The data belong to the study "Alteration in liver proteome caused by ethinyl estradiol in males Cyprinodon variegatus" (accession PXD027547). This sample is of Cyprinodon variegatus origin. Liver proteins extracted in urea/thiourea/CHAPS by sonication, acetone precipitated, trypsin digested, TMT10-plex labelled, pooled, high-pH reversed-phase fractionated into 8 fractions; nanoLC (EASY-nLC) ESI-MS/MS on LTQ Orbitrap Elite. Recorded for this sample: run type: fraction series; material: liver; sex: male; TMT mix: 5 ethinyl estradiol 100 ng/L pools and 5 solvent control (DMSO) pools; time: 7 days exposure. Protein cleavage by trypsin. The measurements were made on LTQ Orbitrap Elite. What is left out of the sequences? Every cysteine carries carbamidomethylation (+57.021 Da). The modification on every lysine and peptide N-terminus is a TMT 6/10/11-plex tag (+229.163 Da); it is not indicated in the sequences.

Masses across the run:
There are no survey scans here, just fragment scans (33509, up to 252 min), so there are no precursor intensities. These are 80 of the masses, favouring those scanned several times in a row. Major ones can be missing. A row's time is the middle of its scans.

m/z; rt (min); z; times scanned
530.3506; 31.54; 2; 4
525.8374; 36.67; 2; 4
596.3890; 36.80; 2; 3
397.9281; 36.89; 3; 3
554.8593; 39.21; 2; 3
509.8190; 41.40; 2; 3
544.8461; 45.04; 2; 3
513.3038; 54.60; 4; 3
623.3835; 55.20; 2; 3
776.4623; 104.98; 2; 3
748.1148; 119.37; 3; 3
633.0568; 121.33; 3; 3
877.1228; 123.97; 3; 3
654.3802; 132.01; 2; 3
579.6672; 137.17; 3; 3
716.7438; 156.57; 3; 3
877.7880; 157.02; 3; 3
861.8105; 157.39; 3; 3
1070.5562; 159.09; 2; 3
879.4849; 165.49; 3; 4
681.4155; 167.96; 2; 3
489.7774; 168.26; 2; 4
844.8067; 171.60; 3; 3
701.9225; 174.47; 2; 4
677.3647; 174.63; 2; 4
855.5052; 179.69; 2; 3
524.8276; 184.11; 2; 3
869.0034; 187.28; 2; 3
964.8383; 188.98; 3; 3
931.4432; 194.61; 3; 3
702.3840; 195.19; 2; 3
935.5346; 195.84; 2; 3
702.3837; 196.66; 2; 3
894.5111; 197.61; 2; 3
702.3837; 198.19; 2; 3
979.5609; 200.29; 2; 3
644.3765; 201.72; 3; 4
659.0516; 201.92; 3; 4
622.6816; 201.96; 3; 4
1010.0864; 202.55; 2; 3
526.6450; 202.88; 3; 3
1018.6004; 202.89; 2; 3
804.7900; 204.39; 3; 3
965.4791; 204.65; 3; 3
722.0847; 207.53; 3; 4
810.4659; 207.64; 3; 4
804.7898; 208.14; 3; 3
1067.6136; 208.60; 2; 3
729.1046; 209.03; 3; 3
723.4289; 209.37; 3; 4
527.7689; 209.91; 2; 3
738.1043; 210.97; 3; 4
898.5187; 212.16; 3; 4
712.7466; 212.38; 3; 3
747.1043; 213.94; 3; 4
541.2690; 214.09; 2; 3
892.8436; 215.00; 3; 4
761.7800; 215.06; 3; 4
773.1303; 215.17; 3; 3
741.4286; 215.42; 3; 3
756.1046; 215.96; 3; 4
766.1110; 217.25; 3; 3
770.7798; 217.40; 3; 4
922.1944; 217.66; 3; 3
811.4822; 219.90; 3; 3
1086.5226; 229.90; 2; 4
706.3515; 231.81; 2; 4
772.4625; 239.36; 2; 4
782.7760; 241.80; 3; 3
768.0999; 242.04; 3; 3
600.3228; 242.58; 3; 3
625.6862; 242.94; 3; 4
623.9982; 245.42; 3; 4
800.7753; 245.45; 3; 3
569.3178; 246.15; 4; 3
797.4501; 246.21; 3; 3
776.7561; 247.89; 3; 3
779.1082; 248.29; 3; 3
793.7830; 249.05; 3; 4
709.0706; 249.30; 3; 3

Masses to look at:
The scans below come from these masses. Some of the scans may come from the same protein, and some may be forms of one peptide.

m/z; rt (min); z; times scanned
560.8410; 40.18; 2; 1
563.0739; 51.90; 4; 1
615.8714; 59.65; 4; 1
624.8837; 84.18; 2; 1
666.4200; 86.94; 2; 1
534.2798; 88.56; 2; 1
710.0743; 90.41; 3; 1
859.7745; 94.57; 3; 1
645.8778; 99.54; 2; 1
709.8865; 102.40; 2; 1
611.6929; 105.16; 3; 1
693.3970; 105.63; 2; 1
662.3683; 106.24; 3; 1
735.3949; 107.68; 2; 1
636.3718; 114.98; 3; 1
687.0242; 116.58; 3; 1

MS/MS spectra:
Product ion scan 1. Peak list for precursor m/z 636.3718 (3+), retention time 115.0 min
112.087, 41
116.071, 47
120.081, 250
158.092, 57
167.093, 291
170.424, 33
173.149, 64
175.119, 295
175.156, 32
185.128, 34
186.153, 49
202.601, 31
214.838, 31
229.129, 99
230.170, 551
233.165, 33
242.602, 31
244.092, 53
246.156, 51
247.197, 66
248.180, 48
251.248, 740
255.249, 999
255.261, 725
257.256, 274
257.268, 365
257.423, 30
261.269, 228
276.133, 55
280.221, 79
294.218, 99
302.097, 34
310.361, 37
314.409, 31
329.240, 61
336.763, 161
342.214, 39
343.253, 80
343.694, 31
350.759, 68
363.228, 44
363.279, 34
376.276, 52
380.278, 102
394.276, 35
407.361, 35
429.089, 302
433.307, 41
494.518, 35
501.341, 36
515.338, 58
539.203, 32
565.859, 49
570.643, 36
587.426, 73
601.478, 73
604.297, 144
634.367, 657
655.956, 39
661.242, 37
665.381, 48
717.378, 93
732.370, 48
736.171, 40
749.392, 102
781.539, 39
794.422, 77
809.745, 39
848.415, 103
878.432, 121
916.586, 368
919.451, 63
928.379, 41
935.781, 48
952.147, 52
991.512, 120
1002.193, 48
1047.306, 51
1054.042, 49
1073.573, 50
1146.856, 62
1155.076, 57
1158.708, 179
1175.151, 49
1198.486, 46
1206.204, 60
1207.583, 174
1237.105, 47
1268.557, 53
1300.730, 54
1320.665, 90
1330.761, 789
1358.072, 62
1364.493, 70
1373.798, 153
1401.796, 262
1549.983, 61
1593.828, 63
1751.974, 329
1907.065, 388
Likeliest peptide: KISEIEDGAFLAR
ID confidence: 0.99
Source protein: ER lipid raft associated 2 (ERLIN2, A0A3Q2DMK1)
Matched peaks: 175.119: y1 +R, 246.156: y2 +A, 634.367: y6, 749.392: y7 +D, 878.432: y8 +E, 991.512: y9 +I, 1207.583: y11 +SE, 604.297: y11 2+, 1320.665: y12 +I, 587.426: b1 +K, 294.218: b1 2+, 350.759: b2 2+ +I, 394.276: b3 2+ +S, 916.586: b4 +E, 515.338: b5 2+ +I, 1158.708: b6 +E, 1330.761: b8 +DG, 1401.796: b9 +A, 158.092: y1-NH3, 229.129: y2-NH3, 342.214: y3-NH3, 732.370: y7-NH3, 1373.798: a9, 244.092: internal DGA, 276.133: internal GAF, 302.097: internal EDG, 112.087: Imm-R-NH3, 120.081: Imm-F, 230.170: intact tag

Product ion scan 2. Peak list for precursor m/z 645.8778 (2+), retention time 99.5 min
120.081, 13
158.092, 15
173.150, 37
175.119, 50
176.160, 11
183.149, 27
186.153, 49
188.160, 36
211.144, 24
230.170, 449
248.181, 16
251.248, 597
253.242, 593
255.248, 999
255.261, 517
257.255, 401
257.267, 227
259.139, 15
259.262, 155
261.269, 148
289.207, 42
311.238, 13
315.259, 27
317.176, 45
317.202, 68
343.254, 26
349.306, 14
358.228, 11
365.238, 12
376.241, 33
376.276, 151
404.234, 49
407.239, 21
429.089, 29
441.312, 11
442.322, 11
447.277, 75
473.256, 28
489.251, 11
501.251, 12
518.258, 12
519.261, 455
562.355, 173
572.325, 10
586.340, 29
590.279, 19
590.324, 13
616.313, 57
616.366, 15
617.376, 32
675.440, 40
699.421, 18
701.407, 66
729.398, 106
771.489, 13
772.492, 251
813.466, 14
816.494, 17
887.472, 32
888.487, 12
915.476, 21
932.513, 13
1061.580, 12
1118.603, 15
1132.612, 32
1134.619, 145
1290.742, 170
Likeliest peptide: SSDPLWK
ID confidence: 0.99
Source protein: Phospholipase B-like (A0A3Q2E1D8)
Matched peaks: 376.276: y1 +K, 562.355: y2 +W, 675.440: y3 +L, 772.492: y4 +P, 317.202: b1 +S, 404.234: b2 +S, 519.261: b3 +D, 616.313: b4 +P, 729.398: b5 +L, 915.476: b6 +W, 501.251: b3-H2O, 289.207: a1, 376.241: a2, 701.407: a5, 1290.742: prec, 230.170: intact tag

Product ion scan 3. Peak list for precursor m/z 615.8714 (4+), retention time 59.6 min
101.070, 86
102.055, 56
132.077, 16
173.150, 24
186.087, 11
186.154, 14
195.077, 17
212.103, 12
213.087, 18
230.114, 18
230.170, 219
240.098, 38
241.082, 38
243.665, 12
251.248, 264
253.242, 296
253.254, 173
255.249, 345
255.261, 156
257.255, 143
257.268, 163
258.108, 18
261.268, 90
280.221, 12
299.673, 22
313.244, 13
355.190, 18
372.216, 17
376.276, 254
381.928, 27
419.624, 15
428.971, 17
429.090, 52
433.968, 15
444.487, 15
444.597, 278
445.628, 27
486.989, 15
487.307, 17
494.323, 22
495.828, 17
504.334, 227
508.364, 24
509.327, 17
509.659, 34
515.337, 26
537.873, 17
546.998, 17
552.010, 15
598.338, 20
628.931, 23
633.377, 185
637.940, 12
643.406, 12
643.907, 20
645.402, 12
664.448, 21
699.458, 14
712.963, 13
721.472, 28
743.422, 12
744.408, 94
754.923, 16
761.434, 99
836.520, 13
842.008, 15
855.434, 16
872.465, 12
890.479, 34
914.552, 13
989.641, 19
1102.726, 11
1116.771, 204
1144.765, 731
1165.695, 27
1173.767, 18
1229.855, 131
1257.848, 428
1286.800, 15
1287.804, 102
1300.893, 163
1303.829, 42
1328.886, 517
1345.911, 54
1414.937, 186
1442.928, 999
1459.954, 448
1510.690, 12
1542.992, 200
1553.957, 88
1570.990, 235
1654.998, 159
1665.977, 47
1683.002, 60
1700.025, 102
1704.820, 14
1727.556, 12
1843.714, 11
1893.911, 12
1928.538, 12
Likeliest peptide: KKAELANQEQEQK
ID confidence: 0.99
Source protein: Tubulin folding cofactor B (A0A3Q2CFH8)
Matched peaks: 376.276: y1 +K, 504.334: y2 +Q, 633.377: y3 +E, 761.434: y4 +Q, 890.479: y5 +E, 508.364: b3 2+ +KKA, 1144.765: b4 +E, 1257.848: b5 +L, 1328.886: b6 +A, 1442.928: b7 +N, 1570.990: b8 +Q, 1700.025: b9 +E, 914.552: b10 2+ +Q, 487.307: y2-NH3, 743.422: y4-H2O, 744.408: y4-NH3, 372.216: y4-H2O 2+, 872.465: y5-H2O, 712.963: b7-H2O 2+, 1553.957: b8-NH3, 1683.002: b9-NH3, 842.008: b9-NH3 2+, 1116.771: a4, 1229.855: a5, 1300.893: a6, 1414.937: a7, 1542.992: a8, 186.087: internal AN, 230.114: internal QE-CO, 240.098: internal QE-H2O, 258.108: internal QE, 101.070: Imm-Q, 102.055: Imm-E, 230.170: intact tag

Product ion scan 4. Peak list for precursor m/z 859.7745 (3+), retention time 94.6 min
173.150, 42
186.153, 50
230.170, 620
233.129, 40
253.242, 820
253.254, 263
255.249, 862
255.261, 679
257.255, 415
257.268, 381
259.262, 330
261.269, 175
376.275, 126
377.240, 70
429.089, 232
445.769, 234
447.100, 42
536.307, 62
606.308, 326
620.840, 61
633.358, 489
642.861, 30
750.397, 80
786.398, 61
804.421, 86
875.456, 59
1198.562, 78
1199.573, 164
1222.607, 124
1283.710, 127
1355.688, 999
Likeliest peptide: FNDYKNDPYSAGNPCK
ID confidence: 0.99
Source protein: Phospholipase B-like (A0A3Q2E1D8)
Matched peaks: 376.275: y1 +K, 536.307: y2 +C, 633.358: y3 +P, 804.421: y5 +GN, 875.456: y6 +A, 1222.607: y9 +PYS, 377.240: b1 +F, 606.308: b3 +ND, 620.840: b6 2+ +YKN, 1355.688: b7 +D, 750.397: internal NDYK, 230.170: intact tag

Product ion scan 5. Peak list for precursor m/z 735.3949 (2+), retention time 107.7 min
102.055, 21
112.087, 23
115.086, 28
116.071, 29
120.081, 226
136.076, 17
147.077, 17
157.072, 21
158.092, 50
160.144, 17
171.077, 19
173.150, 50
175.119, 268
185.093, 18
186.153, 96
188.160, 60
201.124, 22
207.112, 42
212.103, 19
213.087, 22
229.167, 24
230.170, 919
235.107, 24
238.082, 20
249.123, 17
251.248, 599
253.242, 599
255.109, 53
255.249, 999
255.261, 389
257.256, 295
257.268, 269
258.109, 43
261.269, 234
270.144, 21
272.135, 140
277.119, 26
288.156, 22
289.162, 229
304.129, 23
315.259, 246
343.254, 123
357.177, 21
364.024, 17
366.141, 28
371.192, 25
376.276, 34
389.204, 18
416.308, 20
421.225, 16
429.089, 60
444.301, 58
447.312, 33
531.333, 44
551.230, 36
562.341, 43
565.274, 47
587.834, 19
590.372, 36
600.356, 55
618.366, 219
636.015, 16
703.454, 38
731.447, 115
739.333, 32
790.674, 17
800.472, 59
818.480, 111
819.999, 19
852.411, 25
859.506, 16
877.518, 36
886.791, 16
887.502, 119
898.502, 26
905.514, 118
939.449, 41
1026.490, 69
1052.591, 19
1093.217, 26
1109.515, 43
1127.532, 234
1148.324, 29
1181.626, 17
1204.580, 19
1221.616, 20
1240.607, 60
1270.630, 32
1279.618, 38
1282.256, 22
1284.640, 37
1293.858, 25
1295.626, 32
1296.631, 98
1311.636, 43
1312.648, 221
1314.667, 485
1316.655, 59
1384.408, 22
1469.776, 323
Likeliest peptide: ITSSLSSFENR
ID confidence: 0.99
Source protein: Tubulin folding cofactor B (A0A3Q2CFH8)
Matched peaks: 175.119: y1 +R, 289.162: y2 +N, 565.274: y4 +FE, 739.333: y6 +SS, 852.411: y7 +L, 939.449: y8 +S, 1026.490: y9 +S, 1127.532: y10 +T, 343.254: b1 +I, 444.301: b2 +T, 531.333: b3 +S, 618.366: b4 +S, 731.447: b5 +L, 818.480: b6 +S, 905.514: b7 +S, 1052.591: b8 +F, 1181.626: b9 +E, 158.092: y1-NH3, 272.135: y2-NH3, 1109.515: y10-H2O, 600.356: b4-H2O, 800.472: b6-H2O, 887.502: b7-H2O, 315.259: a1, 416.308: a2, 590.372: a4, 703.454: a5, 877.518: a7, 1469.776: prec, 270.144: internal SSL-H2O, 288.156: internal SSL, 389.204: internal TSSL, 102.055: Imm-E, 112.087: Imm-R-NH3, 120.081: Imm-F, 230.170: intact tag

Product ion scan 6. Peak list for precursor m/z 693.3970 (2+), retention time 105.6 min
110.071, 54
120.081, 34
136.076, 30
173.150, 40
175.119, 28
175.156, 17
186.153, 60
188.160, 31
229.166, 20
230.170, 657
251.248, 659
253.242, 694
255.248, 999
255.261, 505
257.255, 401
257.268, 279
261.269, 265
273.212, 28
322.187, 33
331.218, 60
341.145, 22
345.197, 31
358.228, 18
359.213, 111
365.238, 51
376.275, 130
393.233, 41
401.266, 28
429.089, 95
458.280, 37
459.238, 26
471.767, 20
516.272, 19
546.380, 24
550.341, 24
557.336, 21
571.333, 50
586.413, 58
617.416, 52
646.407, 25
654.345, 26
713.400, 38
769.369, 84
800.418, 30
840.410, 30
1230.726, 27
Likeliest peptide: YFNDAGLK
ID confidence: 0.75
Source protein: a variant or close relative of Basic leucine zipper and W2 domains 1a (A0A3Q2DK10), if the peptide is right
Matched peaks: 376.275: y1 +K, 546.380: y3 +GL, 617.416: y4 +A, 393.233: b1 +Y, 654.345: b3 +FN, 769.369: b4 +D, 840.410: b5 +A, 365.238: a1, 120.081: Imm-F, 136.076: Imm-Y, 230.170: intact tag

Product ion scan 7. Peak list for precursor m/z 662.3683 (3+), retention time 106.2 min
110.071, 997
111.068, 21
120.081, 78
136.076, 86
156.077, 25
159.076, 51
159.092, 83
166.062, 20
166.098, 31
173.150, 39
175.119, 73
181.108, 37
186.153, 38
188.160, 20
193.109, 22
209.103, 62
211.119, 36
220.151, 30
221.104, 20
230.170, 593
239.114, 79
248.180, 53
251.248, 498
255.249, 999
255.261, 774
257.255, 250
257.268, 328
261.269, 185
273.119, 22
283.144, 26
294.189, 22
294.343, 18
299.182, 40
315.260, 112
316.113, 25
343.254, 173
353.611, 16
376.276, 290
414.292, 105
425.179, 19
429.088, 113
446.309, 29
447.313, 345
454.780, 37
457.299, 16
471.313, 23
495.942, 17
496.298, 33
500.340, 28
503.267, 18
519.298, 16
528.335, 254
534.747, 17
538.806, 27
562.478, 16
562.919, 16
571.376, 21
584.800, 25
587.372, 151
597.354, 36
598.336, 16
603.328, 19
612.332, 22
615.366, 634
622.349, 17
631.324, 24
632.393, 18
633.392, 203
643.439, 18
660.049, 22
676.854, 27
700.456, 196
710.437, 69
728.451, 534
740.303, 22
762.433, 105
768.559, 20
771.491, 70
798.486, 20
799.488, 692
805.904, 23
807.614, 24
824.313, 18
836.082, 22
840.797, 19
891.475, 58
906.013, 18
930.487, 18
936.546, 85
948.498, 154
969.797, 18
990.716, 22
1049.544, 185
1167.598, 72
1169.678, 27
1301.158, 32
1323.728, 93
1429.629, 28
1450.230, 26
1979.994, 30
Likeliest peptide: LANSLAHTGEEWAK
ID confidence: 0.99
Source protein: Phospholipase B-like (A0A3Q2E1D8)
Matched peaks: 376.276: y1 +K, 447.313: y2 +A, 633.392: y3 +W, 762.433: y4 +E, 891.475: y5 +E, 948.498: y6 +G, 1049.544: y7 +T, 343.254: b1 +L, 414.292: b2 +A, 528.335: b3 +N, 615.366: b4 +S, 728.451: b5 +L, 799.488: b6 +A, 936.546: b7 +H, 519.298: b8 2+ +T, 612.332: b10 2+ +GE, 676.854: b11 2+ +E, 930.487: y6-H2O, 584.800: y8-H2O 2+, 597.354: b4-H2O, 598.336: b4-NH3, 710.437: b5-H2O, 538.806: b9-H2O 2+, 603.328: b10-H2O 2+, 315.260: a1, 500.340: a3, 587.372: a4, 700.456: a5, 771.491: a6, 159.076: internal TG, 181.108: internal AH-CO, 209.103: internal AH, 211.119: internal HT-CO, 221.104: internal HT-H2O, 239.114: internal HT, 273.119: internal ANS, 316.113: internal GEE, 425.179: internal HTGE, 110.071: Imm-H, 159.092: Imm-W, 230.170: intact tag

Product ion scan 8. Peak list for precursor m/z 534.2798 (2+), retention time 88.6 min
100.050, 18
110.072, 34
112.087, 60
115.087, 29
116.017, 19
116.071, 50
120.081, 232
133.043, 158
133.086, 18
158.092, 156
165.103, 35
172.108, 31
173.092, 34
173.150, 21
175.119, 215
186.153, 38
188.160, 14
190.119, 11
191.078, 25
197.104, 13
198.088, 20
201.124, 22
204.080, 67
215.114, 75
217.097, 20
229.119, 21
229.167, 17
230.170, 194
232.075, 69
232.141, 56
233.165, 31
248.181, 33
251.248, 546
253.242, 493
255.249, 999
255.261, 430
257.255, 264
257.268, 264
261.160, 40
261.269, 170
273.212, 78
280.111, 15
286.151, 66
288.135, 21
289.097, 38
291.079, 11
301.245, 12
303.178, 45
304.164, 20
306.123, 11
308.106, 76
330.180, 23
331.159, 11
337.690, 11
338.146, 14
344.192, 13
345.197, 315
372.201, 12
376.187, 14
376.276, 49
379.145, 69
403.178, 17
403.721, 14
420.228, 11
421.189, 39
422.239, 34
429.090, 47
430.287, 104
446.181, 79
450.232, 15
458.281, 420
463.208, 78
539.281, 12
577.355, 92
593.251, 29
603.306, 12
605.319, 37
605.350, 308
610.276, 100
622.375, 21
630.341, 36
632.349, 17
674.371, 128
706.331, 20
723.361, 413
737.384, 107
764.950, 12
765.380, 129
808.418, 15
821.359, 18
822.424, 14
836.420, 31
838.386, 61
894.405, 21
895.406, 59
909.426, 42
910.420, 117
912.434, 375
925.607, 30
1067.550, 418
Likeliest peptide: DLFCAGR
ID confidence: 0.99
Source protein: T-complex protein 1 subunit eta (A0A3Q2CMR5)
Matched peaks: 175.119: y1 +R, 232.141: y2 +G, 303.178: y3 +A, 463.208: y4 +C, 610.276: y5 +F, 723.361: y6 +L, 345.197: b1 +D, 458.281: b2 +L, 605.350: b3 +F, 765.380: b4 +C, 836.420: b5 +A, 158.092: y1-NH3, 215.114: y2-NH3, 286.151: y3-NH3, 446.181: y4-NH3, 593.251: y5-NH3, 706.331: y6-NH3, 430.287: a2, 577.355: a3, 737.384: a4, 808.418: a5, 1067.550: prec, 289.097: internal CAG, 379.145: internal FCA, 421.189: internal LFC, 112.087: Imm-R-NH3, 120.081: Imm-F, 133.043: Imm-C(cam), 230.170: intact tag

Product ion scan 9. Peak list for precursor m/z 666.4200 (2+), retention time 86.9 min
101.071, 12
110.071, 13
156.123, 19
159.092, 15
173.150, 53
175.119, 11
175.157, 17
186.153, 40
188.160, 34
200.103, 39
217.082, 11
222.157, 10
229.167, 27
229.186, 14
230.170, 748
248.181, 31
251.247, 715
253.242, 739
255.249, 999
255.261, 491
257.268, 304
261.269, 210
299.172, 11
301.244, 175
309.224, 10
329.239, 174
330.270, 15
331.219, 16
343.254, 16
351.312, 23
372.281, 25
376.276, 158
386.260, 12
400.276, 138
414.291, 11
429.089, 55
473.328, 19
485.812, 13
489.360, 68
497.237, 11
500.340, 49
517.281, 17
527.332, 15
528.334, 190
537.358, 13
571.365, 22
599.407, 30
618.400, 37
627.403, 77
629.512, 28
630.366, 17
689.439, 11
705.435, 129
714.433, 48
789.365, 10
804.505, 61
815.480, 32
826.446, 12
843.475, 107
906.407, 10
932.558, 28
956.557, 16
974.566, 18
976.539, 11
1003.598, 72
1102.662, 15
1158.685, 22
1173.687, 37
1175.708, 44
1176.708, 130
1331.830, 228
Likeliest peptide: VAQVSEIK
ID confidence: 0.99
Source protein: ER lipid raft associated 2 (ERLIN2, A0A3Q2DMK1)
Matched peaks: 376.276: y1 +K, 489.360: y2 +I, 618.400: y3 +E, 705.435: y4 +S, 804.505: y5 +V, 932.558: y6 +Q, 1003.598: y7 +A, 329.239: b1 +V, 400.276: b2 +A, 528.334: b3 +Q, 627.403: b4 +V, 714.433: b5 +S, 843.475: b6 +E, 956.557: b7 +I, 826.446: b6-NH3, 301.244: a1, 372.281: a2, 500.340: a3, 599.407: a4, 815.480: a6, 1331.830: prec, 299.172: internal AQV, 101.071: Imm-Q, 230.170: intact tag

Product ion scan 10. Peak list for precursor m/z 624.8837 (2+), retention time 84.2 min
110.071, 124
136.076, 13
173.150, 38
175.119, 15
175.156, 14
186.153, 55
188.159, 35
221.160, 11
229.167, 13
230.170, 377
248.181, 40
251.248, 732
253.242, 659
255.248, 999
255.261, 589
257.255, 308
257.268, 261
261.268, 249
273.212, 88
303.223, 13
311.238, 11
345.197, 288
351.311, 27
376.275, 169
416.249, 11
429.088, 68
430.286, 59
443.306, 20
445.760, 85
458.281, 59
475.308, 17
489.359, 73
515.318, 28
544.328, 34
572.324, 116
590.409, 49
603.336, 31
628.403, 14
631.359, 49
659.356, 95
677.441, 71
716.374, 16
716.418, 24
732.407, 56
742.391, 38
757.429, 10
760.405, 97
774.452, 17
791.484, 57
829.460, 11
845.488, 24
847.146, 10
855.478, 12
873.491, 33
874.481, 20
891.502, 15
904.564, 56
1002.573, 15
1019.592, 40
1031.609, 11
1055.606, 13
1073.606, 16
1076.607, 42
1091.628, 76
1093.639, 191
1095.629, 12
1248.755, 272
Likeliest peptide: DLNSTLK
ID confidence: 0.99
Source protein: Malonyl-CoA decarboxylase, mitochondrial (A0A3Q2GGW0)
Matched peaks: 376.275: y1 +K, 489.359: y2 +L, 590.409: y3 +T, 677.441: y4 +S, 791.484: y5 +N, 904.564: y6 +L, 345.197: b1 +D, 458.281: b2 +L, 572.324: b3 +N, 659.356: b4 +S, 760.405: b5 +T, 873.491: b6 +L, 774.452: y5-NH3, 742.391: b5-H2O, 855.478: b6-H2O, 430.286: a2, 544.328: a3, 631.359: a4, 732.407: a5, 845.488: a6, 1248.755: prec, 230.170: intact tag

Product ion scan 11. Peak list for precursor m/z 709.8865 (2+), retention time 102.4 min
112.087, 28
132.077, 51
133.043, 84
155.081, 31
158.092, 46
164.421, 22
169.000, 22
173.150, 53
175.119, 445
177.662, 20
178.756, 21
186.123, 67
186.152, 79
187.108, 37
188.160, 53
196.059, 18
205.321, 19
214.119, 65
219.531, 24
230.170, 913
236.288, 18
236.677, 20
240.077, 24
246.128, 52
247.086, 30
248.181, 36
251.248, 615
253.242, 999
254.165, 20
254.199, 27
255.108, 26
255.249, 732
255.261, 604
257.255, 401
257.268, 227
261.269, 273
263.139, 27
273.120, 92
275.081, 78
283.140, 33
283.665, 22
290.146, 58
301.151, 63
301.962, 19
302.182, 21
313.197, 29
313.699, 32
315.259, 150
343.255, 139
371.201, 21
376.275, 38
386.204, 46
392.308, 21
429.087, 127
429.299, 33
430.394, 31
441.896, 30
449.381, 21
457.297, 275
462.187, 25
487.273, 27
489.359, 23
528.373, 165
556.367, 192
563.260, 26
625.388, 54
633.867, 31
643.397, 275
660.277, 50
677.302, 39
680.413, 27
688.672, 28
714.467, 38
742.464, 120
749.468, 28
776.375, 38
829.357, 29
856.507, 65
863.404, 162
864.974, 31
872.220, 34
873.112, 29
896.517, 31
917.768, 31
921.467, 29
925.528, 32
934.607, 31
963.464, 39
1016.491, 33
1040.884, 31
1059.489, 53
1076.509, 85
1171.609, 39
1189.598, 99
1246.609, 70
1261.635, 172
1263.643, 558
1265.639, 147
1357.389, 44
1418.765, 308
Likeliest peptide: LNVSVNCLDR
ID confidence: 0.99
Source protein: Acetyl-coenzyme A synthetase (A0A3Q2DJ79)
Matched peaks: 175.119: y1 +R, 290.146: y2 +D, 563.260: y4 +CL, 677.302: y5 +N, 776.375: y6 +V, 863.404: y7 +S, 1076.509: y9 +NV, 343.255: b1 +L, 457.297: b2 +N, 556.367: b3 +V, 643.397: b4 +S, 742.464: b5 +V, 856.507: b6 +N, 158.092: y1-NH3, 273.120: y2-NH3, 386.204: y3-NH3, 660.277: y5-NH3, 1059.489: y9-NH3, 625.388: b4-H2O, 315.259: a1, 429.299: a2, 528.373: a3, 714.467: a5, 1418.765: prec, 283.140: internal NVS-H2O, 301.151: internal NVS, 112.087: Imm-R-NH3, 133.043: Imm-C(cam), 230.170: intact tag

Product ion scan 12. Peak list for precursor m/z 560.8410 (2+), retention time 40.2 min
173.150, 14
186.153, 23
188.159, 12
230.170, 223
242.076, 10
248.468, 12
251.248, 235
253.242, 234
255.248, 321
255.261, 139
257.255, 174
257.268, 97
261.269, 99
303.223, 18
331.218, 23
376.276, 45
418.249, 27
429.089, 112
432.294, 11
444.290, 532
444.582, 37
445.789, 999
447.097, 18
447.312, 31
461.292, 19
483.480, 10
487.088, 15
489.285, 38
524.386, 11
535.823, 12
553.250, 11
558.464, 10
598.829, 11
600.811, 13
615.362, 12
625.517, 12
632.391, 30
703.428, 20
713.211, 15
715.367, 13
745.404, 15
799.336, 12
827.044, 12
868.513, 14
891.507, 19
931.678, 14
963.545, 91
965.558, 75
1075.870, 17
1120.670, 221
Likeliest peptide: TSAANAK
ID confidence: 0.50
Source protein: ADP-ribosylation factor GTPase activating protein 3 (A0A3Q2FTC0), if the peptide is right
Matched peaks: 376.276: y1 +K, 447.312: y2 +A, 632.391: y4 +AN, 703.428: y5 +A, 331.218: b1 +T, 418.249: b2 +S, 489.285: b3 +A, 745.404: b6 +ANA, 615.362: y4-NH3, 303.223: a1, 461.292: a3, 1120.670: prec, 230.170: intact tag

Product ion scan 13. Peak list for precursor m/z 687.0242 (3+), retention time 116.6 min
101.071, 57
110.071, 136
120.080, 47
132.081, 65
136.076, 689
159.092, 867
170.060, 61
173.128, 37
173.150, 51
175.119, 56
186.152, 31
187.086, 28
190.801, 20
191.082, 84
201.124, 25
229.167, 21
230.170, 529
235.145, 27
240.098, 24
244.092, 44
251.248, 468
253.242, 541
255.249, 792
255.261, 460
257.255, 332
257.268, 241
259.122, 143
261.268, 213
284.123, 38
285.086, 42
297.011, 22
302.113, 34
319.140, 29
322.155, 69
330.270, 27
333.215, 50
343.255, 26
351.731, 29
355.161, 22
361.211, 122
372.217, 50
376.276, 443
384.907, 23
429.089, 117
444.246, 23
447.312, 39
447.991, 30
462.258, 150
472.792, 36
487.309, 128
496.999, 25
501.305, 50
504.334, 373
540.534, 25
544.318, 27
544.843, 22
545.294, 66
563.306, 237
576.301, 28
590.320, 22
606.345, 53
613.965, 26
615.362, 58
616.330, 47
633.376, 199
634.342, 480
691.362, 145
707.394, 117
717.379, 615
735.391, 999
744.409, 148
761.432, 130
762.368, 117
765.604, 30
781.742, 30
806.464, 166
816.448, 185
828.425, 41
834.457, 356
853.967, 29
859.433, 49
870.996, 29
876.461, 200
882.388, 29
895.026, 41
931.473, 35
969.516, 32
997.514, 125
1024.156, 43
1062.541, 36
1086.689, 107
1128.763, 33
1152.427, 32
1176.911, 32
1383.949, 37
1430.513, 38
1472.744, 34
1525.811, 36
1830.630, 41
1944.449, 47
Likeliest peptide: MTTATVYWDQEQK
ID confidence: 0.99
Source protein: Phospholipase B-like (A0A3Q2E1D8)
Matched peaks: 376.276: y1 +K, 504.334: y2 +Q, 633.376: y3 +E, 761.432: y4 +Q, 876.461: y5 +D, 1062.541: y6 +W, 361.211: b1 +M, 462.258: b2 +T, 563.306: b3 +T, 634.342: b4 +A, 735.391: b5 +T, 834.457: b6 +V, 997.514: b7 +Y, 487.309: y2-NH3, 615.362: y3-H2O, 744.409: y4-NH3, 372.217: y4-H2O 2+, 859.433: y5-NH3, 444.246: b2-H2O, 545.294: b3-H2O, 616.330: b4-H2O, 717.379: b5-H2O, 816.448: b6-H2O, 333.215: a1, 606.345: a4, 707.394: a5, 806.464: a6, 173.128: internal TV-CO, 201.124: internal TV, 244.092: internal DQ, 302.113: internal WD, 101.071: Imm-Q, 136.076: Imm-Y, 159.092: Imm-W, 230.170: intact tag

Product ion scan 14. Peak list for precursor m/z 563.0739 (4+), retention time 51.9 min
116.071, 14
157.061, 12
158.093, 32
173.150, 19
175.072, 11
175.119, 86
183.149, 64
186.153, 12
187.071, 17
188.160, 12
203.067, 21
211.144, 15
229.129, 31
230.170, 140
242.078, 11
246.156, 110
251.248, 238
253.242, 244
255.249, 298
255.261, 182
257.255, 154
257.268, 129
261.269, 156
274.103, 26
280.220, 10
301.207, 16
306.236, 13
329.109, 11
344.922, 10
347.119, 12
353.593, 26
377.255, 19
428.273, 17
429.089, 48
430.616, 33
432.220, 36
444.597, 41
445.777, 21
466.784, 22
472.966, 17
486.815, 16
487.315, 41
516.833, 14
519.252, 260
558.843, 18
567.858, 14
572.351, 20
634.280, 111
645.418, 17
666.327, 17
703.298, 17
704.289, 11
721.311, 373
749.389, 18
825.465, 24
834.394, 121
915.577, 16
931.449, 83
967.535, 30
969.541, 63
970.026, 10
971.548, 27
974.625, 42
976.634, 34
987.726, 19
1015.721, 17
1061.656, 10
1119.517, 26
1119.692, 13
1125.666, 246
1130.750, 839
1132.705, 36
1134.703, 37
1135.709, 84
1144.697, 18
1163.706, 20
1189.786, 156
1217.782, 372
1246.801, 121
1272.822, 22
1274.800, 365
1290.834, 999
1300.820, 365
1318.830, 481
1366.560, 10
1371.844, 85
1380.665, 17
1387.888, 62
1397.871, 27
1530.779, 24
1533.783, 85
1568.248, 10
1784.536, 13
Likeliest peptide: KKADSTPISDSGEAR
ID confidence: 0.99
Source protein: ADP-ribosylation factor GTPase activating protein 3 (A0A3Q2FTC0)
Matched peaks: 175.119: y1 +R, 246.156: y2 +A, 432.220: y4 +GE, 519.252: y5 +S, 634.280: y6 +D, 721.311: y7 +S, 834.394: y8 +I, 931.449: y9 +P, 1015.721: b3 +KKA, 1130.750: b4 +D, 1217.782: b5 +S, 1318.830: b6 +T, 158.093: y1-NH3, 229.129: y2-NH3, 703.298: y7-H2O, 704.289: y7-NH3, 1300.820: b6-H2O, 1397.871: b7-H2O, 987.726: a3, 1189.786: a5, 1290.834: a6, 175.072: internal DS-CO, 183.149: internal PI-CO, 187.071: internal AD, 203.067: internal DS, 211.144: internal PI, 274.103: internal ADS, 347.119: internal SDSG, 230.170: intact tag

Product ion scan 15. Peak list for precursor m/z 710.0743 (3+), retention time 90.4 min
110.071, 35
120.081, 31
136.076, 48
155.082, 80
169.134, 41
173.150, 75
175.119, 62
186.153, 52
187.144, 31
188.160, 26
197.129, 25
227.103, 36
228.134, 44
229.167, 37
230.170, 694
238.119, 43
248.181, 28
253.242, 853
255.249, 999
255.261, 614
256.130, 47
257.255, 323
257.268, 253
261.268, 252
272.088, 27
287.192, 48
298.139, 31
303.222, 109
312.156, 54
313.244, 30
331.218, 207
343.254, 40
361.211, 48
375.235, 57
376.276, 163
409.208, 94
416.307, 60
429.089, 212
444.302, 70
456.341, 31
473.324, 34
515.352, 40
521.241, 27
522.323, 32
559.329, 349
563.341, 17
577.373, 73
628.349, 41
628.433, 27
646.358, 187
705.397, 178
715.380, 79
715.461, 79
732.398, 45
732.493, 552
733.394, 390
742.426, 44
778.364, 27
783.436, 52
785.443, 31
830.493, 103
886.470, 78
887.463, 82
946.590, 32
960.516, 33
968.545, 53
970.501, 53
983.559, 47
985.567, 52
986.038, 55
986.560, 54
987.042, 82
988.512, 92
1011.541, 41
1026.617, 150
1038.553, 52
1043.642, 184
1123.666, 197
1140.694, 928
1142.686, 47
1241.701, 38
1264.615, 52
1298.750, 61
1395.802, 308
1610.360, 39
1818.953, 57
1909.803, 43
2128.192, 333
Likeliest peptide: TIDSSPGTPPVDSLRK
ID confidence: 0.99
Source protein: Malonyl-CoA decarboxylase, mitochondrial (A0A3Q2GGW0)
Matched peaks: 376.276: y1 +K, 732.493: y4 +SLR, 946.590: y6 +VD, 1043.642: y7 +P, 522.323: y7 2+, 1140.694: y8 +P, 785.443: y13 2+, 331.218: b1 +T, 444.302: b2 +I, 559.329: b3 +D, 646.358: b4 +S, 733.394: b5 +S, 887.463: b7 +PG, 988.512: b8 +T, 515.352: y2-NH3, 628.433: y3-NH3, 715.461: y4-NH3, 830.493: y5-NH3, 1026.617: y7-NH3, 1123.666: y8-NH3, 628.349: b4-H2O, 715.380: b5-H2O, 970.501: b8-H2O, 303.222: a1, 416.307: a2, 705.397: a5, 960.516: a8, 2128.192: prec, 238.119: internal PGT-H2O, 256.130: internal PGT, 312.156: internal PVD, 409.208: internal PPVD, 230.170: intact tag

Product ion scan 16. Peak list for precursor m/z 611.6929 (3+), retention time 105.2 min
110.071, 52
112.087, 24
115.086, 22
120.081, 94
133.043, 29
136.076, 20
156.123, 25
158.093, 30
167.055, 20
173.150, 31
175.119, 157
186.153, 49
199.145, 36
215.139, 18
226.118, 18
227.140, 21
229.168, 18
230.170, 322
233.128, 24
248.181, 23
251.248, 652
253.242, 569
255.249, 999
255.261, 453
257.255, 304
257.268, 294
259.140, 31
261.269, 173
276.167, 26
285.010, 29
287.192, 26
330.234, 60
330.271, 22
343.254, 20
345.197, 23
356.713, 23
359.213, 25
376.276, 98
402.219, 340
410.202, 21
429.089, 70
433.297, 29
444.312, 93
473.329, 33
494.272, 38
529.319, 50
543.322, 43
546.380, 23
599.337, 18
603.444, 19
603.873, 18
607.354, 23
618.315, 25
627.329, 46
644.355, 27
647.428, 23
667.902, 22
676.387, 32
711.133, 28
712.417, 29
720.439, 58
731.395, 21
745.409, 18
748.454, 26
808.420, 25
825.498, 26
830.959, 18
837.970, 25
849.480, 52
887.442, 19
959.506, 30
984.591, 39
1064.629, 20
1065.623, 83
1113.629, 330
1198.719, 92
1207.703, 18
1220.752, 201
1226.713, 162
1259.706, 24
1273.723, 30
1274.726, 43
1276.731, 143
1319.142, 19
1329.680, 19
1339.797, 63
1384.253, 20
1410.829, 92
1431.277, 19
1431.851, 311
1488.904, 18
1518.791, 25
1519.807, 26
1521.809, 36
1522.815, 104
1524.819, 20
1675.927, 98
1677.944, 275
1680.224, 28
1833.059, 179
Likeliest peptide: GDPQKEIIAFTR
ID confidence: 0.99
Source protein: Basic leucine zipper and W2 domains 1a (A0A3Q2DK10)
Matched peaks: 175.119: y1 +R, 276.167: y2 +T, 494.272: y4 +AF, 607.354: y5 +I, 720.439: y6 +I, 849.480: y7 +E, 603.873: y8 2+ +K, 667.902: y9 2+ +Q, 1431.851: y10 +P, 287.192: b1 +G, 402.219: b2 +D, 627.329: b4 +PQ, 984.591: b5 +K, 1113.629: b6 +E, 1226.713: b7 +I, 1339.797: b8 +I, 1410.829: b9 +A, 158.093: y1-NH3, 259.140: y2-NH3, 599.337: a4, 1198.719: a7, 1833.059: prec, 712.417: internal PQKE, 825.498: internal PQKEI, 112.087: Imm-R-NH3, 120.081: Imm-F, 230.170: intact tag

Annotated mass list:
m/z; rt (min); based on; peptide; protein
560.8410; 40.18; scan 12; TSAANAK (only a guess); ADP-ribosylation factor GTPase activating protein 3 (A0A3Q2FTC0), if the peptide is right
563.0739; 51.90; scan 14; KKADSTPISDSGEAR; ADP-ribosylation factor GTPase activating protein 3 (A0A3Q2FTC0)
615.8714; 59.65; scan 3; KKAELANQEQEQK; Tubulin folding cofactor B (A0A3Q2CFH8)
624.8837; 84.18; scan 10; DLNSTLK; Malonyl-CoA decarboxylase, mitochondrial (A0A3Q2GGW0)
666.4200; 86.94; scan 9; VAQVSEIK; ERLIN2
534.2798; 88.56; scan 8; DLFCAGR; T-complex protein 1 subunit eta (A0A3Q2CMR5)
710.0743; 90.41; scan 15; TIDSSPGTPPVDSLRK; Malonyl-CoA decarboxylase, mitochondrial (A0A3Q2GGW0)
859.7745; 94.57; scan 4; FNDYKNDPYSAGNPCK; Phospholipase B-like (A0A3Q2E1D8)
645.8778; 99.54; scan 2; SSDPLWK; Phospholipase B-like (A0A3Q2E1D8)
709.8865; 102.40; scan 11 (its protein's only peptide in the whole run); LNVSVNCLDR; Acetyl-coenzyme A synthetase (A0A3Q2DJ79) (rests on one peptide)
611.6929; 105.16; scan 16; GDPQKEIIAFTR; Basic leucine zipper and W2 domains 1a (A0A3Q2DK10)
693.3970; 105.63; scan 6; YFNDAGLK (uncertain); a variant or close relative of Basic leucine zipper and W2 domains 1a (A0A3Q2DK10), if the peptide is right
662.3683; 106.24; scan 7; LANSLAHTGEEWAK; Phospholipase B-like (A0A3Q2E1D8)
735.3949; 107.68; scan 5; ITSSLSSFENR; Tubulin folding cofactor B (A0A3Q2CFH8)
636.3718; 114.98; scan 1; KISEIEDGAFLAR; ERLIN2
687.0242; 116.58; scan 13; MTTATVYWDQEQK; Phospholipase B-like (A0A3Q2E1D8)

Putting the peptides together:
- Scans 1 and 9: 2 peptides of ER lipid raft associated 2 (ERLIN2, A0A3Q2DMK1). These scans cover residues 251-258 and 271-283 of its 362 residues.
- Scans 2, 4, 7 and 13: 4 peptides of Phospholipase B-like (A0A3Q2E1D8). These scans cover residues 24-36, 140-146, 314-327 and 442-457 of its 537 residues.
- Scans 3 and 5: 2 peptides of Tubulin folding cofactor B (A0A3Q2CFH8). These scans cover residues 17-27 and 142-154 of its 245 residues.
- Scans 10 and 15: 2 peptides of Malonyl-CoA decarboxylase, mitochondrial (A0A3Q2GGW0). These scans cover residues 183-189 and 373-388 of its 504 residues.